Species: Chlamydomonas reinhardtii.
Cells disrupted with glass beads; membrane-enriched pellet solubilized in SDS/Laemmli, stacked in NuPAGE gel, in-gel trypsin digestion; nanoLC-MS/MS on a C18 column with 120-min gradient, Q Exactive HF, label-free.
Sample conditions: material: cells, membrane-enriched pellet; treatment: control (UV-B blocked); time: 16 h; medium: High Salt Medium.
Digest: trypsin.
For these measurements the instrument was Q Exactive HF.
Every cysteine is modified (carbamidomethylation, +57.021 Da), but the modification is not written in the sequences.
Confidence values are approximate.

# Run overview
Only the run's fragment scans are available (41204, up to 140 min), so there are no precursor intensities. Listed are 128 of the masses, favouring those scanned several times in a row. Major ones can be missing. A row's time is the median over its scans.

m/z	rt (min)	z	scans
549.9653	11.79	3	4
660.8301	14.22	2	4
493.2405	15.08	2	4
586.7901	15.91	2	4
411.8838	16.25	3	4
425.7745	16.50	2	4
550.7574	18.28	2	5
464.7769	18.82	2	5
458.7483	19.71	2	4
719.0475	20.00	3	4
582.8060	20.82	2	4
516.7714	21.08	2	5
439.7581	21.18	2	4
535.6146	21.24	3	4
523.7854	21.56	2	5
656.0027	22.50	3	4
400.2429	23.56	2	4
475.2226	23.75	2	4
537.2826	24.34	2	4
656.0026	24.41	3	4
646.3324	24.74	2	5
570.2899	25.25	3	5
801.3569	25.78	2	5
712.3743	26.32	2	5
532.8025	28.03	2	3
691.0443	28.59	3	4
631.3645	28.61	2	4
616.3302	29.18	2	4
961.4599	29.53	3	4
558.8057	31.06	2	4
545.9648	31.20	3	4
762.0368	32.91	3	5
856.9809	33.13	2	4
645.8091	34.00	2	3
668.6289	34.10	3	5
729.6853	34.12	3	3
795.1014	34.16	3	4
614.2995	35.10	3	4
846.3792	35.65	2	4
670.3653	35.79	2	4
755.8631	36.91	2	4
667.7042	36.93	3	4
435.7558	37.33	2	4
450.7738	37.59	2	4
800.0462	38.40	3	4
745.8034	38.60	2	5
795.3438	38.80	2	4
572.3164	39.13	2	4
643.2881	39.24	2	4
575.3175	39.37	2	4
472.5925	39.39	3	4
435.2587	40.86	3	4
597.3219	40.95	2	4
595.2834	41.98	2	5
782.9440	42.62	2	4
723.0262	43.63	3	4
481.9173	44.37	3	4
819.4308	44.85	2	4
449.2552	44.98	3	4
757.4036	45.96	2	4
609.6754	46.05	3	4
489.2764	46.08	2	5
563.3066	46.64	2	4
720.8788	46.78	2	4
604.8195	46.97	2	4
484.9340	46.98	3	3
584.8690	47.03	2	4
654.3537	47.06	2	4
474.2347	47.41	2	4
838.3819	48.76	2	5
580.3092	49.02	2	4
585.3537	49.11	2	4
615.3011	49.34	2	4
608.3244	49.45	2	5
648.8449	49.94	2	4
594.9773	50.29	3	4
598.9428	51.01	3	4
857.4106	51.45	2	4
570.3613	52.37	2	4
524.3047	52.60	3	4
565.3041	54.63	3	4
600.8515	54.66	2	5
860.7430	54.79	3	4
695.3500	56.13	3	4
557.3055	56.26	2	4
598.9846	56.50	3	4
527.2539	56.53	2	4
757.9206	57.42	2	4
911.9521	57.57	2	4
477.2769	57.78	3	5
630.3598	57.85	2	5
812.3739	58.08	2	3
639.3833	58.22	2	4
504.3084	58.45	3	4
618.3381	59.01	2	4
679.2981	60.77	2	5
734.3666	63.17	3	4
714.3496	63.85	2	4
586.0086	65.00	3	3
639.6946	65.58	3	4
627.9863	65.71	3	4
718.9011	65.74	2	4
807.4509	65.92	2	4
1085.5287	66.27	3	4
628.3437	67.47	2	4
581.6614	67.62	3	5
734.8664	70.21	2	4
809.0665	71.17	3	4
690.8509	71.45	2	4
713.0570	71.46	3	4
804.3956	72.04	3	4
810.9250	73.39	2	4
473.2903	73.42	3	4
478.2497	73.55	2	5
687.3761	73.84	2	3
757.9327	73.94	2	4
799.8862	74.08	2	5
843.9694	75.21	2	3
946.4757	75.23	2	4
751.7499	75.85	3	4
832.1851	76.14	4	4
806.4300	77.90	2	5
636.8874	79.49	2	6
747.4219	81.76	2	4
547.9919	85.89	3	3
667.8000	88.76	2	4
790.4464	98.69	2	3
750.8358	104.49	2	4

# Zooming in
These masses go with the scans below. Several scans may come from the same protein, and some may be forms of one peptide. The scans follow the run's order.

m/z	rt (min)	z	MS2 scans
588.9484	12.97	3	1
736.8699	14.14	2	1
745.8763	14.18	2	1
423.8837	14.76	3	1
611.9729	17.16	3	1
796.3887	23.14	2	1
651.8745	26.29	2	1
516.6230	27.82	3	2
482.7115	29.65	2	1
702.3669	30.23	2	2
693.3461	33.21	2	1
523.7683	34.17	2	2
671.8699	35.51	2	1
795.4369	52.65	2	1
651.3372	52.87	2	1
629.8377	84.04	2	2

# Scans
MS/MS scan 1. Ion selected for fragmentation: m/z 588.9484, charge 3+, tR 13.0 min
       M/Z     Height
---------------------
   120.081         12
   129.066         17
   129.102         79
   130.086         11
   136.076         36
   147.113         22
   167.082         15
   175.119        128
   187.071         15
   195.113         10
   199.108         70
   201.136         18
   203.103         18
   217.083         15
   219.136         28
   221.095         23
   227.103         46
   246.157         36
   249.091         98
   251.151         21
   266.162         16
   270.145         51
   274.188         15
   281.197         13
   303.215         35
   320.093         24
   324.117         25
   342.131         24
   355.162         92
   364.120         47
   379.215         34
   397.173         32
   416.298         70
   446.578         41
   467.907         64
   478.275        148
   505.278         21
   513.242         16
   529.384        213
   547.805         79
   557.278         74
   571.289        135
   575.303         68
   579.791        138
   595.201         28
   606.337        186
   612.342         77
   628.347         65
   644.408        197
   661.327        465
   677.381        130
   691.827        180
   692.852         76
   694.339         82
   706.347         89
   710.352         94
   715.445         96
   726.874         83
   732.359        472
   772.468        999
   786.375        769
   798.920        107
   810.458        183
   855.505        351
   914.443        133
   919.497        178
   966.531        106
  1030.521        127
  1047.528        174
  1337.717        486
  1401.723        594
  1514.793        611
Leading candidate: M(ox)TDPEQQM(ox)GADIIKR
How sure: 0.99
Protein: Uncharacterized protein (CHLRE_17g741450v5, A0A2K3CRS9)
Interpreted peaks:
y1: 175.119
a2: 221.095
b2: 249.091
y2: 303.215
DPE-H2O internal: 324.117
DPE internal: 342.131
PEQ internal: 355.162
b3: 364.120
b4-CH4SO: 397.173
y3: 416.298
y4: 529.384
y5: 644.408
y12-NH3++: 692.852
y6: 715.445
y7: 772.468
y8-CH4SO: 855.505
y8: 919.497
y9-NH3: 1030.521
y12-CH4SO: 1337.717
y12: 1401.723

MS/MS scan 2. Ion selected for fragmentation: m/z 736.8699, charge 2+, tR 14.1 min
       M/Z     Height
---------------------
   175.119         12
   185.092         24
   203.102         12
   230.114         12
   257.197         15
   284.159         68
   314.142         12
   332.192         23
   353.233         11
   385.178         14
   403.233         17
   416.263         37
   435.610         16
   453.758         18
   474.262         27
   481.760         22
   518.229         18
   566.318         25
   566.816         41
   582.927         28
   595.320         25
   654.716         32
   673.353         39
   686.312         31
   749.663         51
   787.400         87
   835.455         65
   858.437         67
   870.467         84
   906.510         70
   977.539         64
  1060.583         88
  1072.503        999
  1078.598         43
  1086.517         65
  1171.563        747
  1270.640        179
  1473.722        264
Leading candidate: TTVVGD(-h2o)GSTAADVAAR
How sure: 0.25
Close rivals: TTVVGDGS(-h2o)TAADVAAR, 0.05; TTVVGDGST(-h2o)AADVAAR, 0.05; something else, 0.65
Protein: Uncharacterized protein (CHLRE_17g741450v5, A0A2K3CRS9), if the peptide is right
Interpreted peaks (first sequence):
y1: 175.119
b2-H2O: 185.092
b2: 203.102
b3-H2O: 284.159
y4: 416.263
y7: 673.353
y12: 1072.503
y13: 1171.563
y14: 1270.640

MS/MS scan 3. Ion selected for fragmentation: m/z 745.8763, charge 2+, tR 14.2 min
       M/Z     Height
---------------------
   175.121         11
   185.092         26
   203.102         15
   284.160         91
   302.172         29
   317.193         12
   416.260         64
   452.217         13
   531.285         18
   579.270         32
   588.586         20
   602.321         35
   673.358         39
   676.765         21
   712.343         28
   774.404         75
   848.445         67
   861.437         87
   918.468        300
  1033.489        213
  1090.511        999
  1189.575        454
Leading candidate: TTVVGDGSTAADVAAR
How sure: 0.99
Protein: Uncharacterized protein (CHLRE_17g741450v5, A0A2K3CRS9)
Interpreted peaks:
y1: 175.121
b2-H2O: 185.092
b2: 203.102
b3-H2O: 284.160
b3: 302.172
y3: 317.193
y4: 416.260
y5: 531.285
y6: 602.321
y7: 673.358
y8: 774.404
y9: 861.437
y10: 918.468
y11: 1033.489
y12: 1090.511
y13: 1189.575

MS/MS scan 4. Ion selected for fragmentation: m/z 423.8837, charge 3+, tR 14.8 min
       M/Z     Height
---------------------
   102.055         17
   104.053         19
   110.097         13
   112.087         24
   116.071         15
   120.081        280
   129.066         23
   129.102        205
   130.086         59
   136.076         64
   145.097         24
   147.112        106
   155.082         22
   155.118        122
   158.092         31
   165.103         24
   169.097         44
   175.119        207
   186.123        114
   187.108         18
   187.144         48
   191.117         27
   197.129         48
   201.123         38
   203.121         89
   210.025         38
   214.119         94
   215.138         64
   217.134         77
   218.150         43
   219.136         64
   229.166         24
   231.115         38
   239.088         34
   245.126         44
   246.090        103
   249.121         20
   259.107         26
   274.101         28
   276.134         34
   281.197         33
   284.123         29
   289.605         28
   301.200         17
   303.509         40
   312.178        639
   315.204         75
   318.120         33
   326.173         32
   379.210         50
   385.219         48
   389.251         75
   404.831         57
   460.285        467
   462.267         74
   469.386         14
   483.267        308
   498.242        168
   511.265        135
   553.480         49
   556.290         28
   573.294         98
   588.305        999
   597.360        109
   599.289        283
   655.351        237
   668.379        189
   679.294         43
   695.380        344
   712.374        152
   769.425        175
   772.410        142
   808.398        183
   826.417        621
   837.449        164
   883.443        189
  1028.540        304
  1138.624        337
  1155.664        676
Leading candidate: VMNVNLTADHR
How sure: 0.99
Protein: Dihydrolipoamide acetyltransferase component of pyruvate dehydrogenase complex (CHLRE_03g158900v5, A0A2K3DW88)
Interpreted peaks:
imm M: 104.053
imm R-NH3: 112.087
y1-NH3: 158.092
y1: 175.119
a2: 203.121
b2: 231.115
y2: 312.178
y4: 498.242
y9-H2O++: 511.265
y5: 599.289
y6: 712.374
y7-H2O: 808.398
y7: 826.417

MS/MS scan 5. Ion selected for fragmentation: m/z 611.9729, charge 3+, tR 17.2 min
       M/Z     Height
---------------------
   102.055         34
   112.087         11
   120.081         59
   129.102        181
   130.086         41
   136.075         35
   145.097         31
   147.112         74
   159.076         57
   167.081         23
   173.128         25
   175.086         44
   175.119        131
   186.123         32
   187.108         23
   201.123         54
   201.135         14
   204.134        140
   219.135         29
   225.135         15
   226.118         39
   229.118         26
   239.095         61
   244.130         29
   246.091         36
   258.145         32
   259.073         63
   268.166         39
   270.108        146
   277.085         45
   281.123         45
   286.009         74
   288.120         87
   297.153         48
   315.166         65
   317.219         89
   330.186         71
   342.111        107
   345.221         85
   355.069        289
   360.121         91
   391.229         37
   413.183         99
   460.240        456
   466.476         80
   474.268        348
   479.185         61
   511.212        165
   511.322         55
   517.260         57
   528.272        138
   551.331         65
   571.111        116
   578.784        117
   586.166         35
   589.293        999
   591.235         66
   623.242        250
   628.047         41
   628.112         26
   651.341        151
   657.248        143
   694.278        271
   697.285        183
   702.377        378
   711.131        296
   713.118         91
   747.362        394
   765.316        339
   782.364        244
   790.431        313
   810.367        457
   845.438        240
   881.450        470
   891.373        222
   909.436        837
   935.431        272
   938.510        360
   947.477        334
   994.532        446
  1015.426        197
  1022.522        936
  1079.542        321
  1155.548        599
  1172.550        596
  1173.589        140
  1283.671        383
Leading candidate: GTEVFKNQNNLDEAVR
How sure: 0.99
Protein: Photosystem-II repair protein (REP27, A1YSB4)
Interpreted peaks:
imm E: 102.055
imm R-NH3: 112.087
imm F: 120.081
b2: 159.076
y1: 175.119
b3-H2O: 270.108
b3: 288.120
y3: 345.221
y4: 474.268
y5: 589.293
y6: 702.377
y10-NH3: 1155.548
y10: 1172.550

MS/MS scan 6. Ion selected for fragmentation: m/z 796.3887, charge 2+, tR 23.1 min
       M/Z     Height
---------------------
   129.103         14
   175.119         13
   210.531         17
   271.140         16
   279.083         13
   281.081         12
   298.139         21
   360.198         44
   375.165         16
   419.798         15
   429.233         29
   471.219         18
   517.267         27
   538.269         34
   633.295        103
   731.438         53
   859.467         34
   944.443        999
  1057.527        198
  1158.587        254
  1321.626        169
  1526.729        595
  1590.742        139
Leading candidate: AAQYTLPVDSADANR
How sure: 0.99
Protein: Transmembrane protein 115 (CHLRE_17g706850v5, A8IRB6)
Interpreted peaks:
y1: 175.119
b3: 271.140
y3: 360.198
y6: 633.295
y9: 944.443
y10: 1057.527
y11: 1158.587
y12: 1321.626

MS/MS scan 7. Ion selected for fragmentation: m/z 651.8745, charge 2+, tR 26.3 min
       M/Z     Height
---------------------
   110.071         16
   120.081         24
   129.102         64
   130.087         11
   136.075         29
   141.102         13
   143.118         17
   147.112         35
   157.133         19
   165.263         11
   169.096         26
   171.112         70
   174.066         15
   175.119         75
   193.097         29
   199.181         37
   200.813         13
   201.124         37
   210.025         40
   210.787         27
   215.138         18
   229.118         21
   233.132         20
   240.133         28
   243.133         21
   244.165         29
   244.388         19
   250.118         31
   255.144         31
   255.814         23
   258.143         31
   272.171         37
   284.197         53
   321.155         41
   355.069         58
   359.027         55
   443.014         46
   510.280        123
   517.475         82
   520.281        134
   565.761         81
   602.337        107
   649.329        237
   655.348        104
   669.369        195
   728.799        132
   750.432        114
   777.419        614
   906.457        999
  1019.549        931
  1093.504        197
Leading candidate: VALLEKETFPR
How sure: 0.99
Protein: FAD-binding domain-containing protein (CHLRE_16g690431v5, A8JAG1)
Interpreted peaks:
imm F: 120.081
a2: 143.118
b2: 171.112
y1: 175.119
LE-CO internal: 215.138
EK-H2O internal: 240.133
LE internal: 243.133
y2-NH3: 255.144
EK internal: 258.143
y2: 272.171
b3: 284.197
y8++: 510.280
y4: 520.281
y10++: 602.337
y5: 649.329
y6: 777.419
y7: 906.457
y8: 1019.549

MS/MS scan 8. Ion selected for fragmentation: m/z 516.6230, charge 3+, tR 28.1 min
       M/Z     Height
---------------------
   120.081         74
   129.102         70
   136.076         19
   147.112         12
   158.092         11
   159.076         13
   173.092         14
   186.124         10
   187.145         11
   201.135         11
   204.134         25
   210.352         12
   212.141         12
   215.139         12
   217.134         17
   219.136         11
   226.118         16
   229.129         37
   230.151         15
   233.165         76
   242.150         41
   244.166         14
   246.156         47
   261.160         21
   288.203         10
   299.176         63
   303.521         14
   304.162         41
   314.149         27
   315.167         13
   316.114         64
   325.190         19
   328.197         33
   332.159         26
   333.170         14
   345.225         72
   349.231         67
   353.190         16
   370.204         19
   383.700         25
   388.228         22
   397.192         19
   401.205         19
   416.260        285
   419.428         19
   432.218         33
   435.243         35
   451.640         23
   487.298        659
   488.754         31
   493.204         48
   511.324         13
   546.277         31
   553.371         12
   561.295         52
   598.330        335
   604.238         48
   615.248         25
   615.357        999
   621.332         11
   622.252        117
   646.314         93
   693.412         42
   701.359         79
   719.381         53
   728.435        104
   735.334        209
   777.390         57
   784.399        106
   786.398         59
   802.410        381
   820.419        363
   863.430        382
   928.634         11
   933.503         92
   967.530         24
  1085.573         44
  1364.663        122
Leading candidate: GTTKPFSTLQAAVAR
How sure: 0.99
Protein: Dihydrolipoamide acetyltransferase component of pyruvate dehydrogenase complex (CHLRE_03g158900v5, A0A2K3DW88)
Interpreted peaks:
imm F: 120.081
y1-NH3: 158.092
b2: 159.076
TL-CO internal: 187.145
TK-H2O internal: 212.141
TL internal: 215.139
y2-NH3: 229.129
TK internal: 230.151
LQ internal: 242.150
y2: 246.156
PFS-H2O internal: 314.149
y3-NH3: 328.197
PFS internal: 332.159
y3: 345.225
b4-H2O: 370.204
y4: 416.260
y5: 487.298
y6-NH3: 598.330
y6: 615.357
b7-H2O: 701.359
y7: 728.435
b8-H2O: 802.410
b8: 820.419
b9: 933.503

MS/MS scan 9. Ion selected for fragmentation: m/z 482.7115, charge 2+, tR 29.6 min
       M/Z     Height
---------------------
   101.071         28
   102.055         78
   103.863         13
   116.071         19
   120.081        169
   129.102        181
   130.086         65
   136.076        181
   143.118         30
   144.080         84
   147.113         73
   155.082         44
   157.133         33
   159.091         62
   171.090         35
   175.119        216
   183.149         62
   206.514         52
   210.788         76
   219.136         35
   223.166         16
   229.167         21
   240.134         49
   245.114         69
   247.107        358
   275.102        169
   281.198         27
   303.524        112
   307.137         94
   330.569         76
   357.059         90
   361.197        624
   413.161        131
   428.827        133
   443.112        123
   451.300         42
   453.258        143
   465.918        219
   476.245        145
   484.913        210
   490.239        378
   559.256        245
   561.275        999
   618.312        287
Leading candidate: (pyro)-QYEAEWR
How sure: 0.98
Protein: FAD-binding domain-containing protein (CHLRE_16g690431v5, A8JAG1)
Interpreted peaks:
imm Q: 101.071
imm E: 102.055
imm Y: 136.076
imm W: 159.091
y1: 175.119
a2: 247.107
b2: 275.102
y2: 361.197
y3: 490.239
y4: 561.275

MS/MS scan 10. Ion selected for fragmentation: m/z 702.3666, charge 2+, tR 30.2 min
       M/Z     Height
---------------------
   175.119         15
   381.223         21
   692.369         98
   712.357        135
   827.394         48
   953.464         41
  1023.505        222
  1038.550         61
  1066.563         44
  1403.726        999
Leading candidate: (pyro)-QLRPVDSSSLYR
How sure: 0.99
Protein: FAD-binding domain-containing protein (CHLRE_11g468350v5, A0A2K3D846)
Interpreted peaks:
y1: 175.119
b3: 381.223
b6: 692.369
y6: 712.357
y7: 827.394
b9: 953.464
y9: 1023.505
a10: 1038.550
b10: 1066.563
prec: 1403.726

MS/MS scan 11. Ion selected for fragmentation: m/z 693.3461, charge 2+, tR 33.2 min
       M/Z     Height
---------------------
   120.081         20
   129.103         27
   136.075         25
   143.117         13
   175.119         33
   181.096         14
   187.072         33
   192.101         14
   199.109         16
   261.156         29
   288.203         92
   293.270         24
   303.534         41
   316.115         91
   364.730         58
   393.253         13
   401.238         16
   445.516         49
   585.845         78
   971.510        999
Leading candidate: ADEVPTVGDVDIR
How sure: 0.90
Protein: Rhodanese domain-containing protein (CHLRE_13g602650v5, A0A2K3D1A1)
Interpreted peaks:
y1: 175.119
PT-H2O internal: 181.096
b2: 187.072
PT internal: 199.109
y2: 288.203
b3: 316.115
y9: 971.510

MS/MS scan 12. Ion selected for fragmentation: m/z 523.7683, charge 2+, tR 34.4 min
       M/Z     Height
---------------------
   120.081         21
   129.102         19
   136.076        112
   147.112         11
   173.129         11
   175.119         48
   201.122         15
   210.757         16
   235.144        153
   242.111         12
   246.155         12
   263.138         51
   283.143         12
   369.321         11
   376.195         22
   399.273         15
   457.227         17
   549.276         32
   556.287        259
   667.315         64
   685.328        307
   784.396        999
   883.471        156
Leading candidate: YVVEYFAR
How sure: 0.99
Protein: Uncharacterized protein (CHLRE_02g084000v5, A8I8A6)
Interpreted peaks:
imm F: 120.081
imm Y: 136.076
y1: 175.119
a2: 235.144
y2: 246.155
b2: 263.138
y3-NH3: 376.195
y4: 556.287
y5-H2O: 667.315
y5: 685.328
y6: 784.396
y7: 883.471

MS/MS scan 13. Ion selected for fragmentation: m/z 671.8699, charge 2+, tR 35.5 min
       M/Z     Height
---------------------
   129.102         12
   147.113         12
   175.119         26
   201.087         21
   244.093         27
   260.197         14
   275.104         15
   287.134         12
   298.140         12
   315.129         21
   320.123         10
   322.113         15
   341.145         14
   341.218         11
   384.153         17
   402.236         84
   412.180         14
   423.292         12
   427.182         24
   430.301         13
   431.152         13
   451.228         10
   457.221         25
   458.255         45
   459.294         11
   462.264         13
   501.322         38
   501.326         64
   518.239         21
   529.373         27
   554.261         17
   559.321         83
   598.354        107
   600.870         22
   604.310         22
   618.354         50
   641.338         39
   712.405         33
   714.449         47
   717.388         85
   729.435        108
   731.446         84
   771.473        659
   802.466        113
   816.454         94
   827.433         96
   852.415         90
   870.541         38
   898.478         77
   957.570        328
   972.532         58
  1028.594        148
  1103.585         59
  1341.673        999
Leading candidate: AGDAASVPLVLSSR
How sure: 0.99
Protein: FAD-binding domain-containing protein (CHLRE_11g468350v5, A0A2K3D846)
Interpreted peaks:
y1: 175.119
b3: 244.093
a4: 287.134
b4: 315.129
y4: 462.264
b7-H2O: 554.261
y7: 771.473
y8: 870.541
y9: 957.570
y10: 1028.594

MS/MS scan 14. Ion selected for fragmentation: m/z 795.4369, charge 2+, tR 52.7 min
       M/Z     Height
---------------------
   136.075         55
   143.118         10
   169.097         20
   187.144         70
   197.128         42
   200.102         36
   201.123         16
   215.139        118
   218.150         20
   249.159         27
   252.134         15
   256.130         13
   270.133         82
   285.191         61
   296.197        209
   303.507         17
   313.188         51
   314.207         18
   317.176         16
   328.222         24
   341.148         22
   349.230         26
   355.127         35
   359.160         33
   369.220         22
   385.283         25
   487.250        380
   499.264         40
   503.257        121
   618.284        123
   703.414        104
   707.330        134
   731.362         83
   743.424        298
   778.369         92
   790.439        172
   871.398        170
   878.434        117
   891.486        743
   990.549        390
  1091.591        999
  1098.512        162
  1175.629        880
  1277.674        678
Leading candidate: AAGLWTVTSATGTVVR
How sure: 0.90
Protein: FAD-binding domain-containing protein (CHLRE_16g690431v5, A8JAG1)
Interpreted peaks:
b3: 200.102
TV internal: 201.123
a4: 285.191
b4: 313.188
b5: 499.264
y7: 703.414
y8: 790.439
y9: 891.486
y10: 990.549
y11: 1091.591
y12: 1277.674

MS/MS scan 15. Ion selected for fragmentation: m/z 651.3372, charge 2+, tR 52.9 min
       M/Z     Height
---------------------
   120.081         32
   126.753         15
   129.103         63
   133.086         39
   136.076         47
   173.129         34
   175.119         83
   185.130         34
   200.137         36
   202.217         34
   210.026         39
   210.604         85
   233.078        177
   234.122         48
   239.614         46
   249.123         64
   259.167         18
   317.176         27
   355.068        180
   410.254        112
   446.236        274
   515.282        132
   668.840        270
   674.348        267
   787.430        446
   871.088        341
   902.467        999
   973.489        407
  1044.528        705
Leading candidate: SGLAADLVEAAER
How sure: 0.99
Protein: FAD-binding domain-containing protein (CHLRE_11g468350v5, A0A2K3D846)
Interpreted peaks:
y1: 175.119
LA internal: 185.130
y4: 446.236
y6: 674.348
y7: 787.430
y8: 902.467
y9: 973.489
y10: 1044.528

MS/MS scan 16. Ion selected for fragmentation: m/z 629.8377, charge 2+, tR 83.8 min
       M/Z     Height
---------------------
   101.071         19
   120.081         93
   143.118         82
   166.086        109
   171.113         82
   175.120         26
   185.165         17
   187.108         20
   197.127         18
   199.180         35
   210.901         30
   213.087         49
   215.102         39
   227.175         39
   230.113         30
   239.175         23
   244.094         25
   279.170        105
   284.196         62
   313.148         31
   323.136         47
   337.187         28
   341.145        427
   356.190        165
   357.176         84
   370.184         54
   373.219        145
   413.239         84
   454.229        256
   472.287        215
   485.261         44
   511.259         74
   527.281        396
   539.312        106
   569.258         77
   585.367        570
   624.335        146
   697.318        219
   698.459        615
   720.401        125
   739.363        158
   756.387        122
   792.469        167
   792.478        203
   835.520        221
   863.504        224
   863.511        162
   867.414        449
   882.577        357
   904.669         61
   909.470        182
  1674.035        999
Leading candidate: AVIENPDQLLF
How sure: 0.99
Protein: Dihydrolipoamide acetyltransferase component of pyruvate dehydrogenase complex (CHLRE_03g158900v5, A0A2K3DW88)
Interpreted peaks:
imm Q: 101.071
imm F: 120.081
a2: 143.118
y1: 166.086
b2: 171.113
y2: 279.170
b3: 284.196
ENP-H2O internal: 323.136
ENP internal: 341.145
IEN internal: 357.176
b4: 413.239
IENP internal: 454.229
b5: 527.281
b6: 624.335
b7: 739.363
b8: 867.414

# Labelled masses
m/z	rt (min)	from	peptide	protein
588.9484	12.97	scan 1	M(ox)TDPEQQM(ox)GADIIKR	Uncharacterized protein (A0A2K3CRS9)
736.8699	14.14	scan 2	TTVVGD(-h2o)GSTAADVAAR (only a guess)	Uncharacterized protein (A0A2K3CRS9), if the peptide is right
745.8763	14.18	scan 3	TTVVGDGSTAADVAAR	Uncharacterized protein (A0A2K3CRS9)
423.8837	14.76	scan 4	VMNVNLTADHR	Dihydrolipoamide acetyltransferase component of pyruvate dehydrogenase complex (A0A2K3DW88)
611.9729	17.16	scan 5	GTEVFKNQNNLDEAVR	REP27
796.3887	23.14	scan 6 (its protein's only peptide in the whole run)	AAQYTLPVDSADANR	Transmembrane protein 115 (A8IRB6) (rests on one peptide)
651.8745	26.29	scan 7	VALLEKETFPR	FAD-binding domain-containing protein (A8JAG1)
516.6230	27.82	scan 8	GTTKPFSTLQAAVAR	Dihydrolipoamide acetyltransferase component of pyruvate dehydrogenase complex (A0A2K3DW88)
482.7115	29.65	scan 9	(pyro)-QYEAEWR	FAD-binding domain-containing protein (A8JAG1)
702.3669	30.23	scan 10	(pyro)-QLRPVDSSSLYR	FAD-binding domain-containing protein (A0A2K3D846)
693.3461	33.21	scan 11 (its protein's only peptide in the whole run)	ADEVPTVGDVDIR	Rhodanese domain-containing protein (A0A2K3D1A1) (rests on one peptide)
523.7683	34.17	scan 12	YVVEYFAR	Uncharacterized protein (A8I8A6)
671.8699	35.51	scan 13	AGDAASVPLVLSSR	FAD-binding domain-containing protein (A0A2K3D846)
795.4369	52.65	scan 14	AAGLWTVTSATGTVVR	FAD-binding domain-containing protein (A8JAG1)
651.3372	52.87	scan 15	SGLAADLVEAAER	FAD-binding domain-containing protein (A0A2K3D846)
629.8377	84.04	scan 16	AVIENPDQLLF	Dihydrolipoamide acetyltransferase component of pyruvate dehydrogenase complex (A0A2K3DW88)

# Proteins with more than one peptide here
- Scans 1 and 3: 2 peptides of Uncharacterized protein (CHLRE_17g741450v5, A0A2K3CRS9). These scans cover residues 360-375 and 463-477 of its 581 residues. Scan 2 may belong here too.
- Scans 4, 8 and 16: 3 peptides of Dihydrolipoamide acetyltransferase component of pyruvate dehydrogenase complex (CHLRE_03g158900v5, A0A2K3DW88). These scans cover residues 271-285, 458-468 and 484-494 of its 494 residues.
- Scans 7, 9 and 14: 3 peptides of FAD-binding domain-containing protein (CHLRE_16g690431v5, A8JAG1). These scans cover residues 88-98, 195-210 and 396-402 of its 494 residues.
- Scans 10, 13 and 15: 3 peptides of FAD-binding domain-containing protein (CHLRE_11g468350v5, A0A2K3D846). These scans cover residues 141-154, 187-198 and 206-218 of its 613 residues.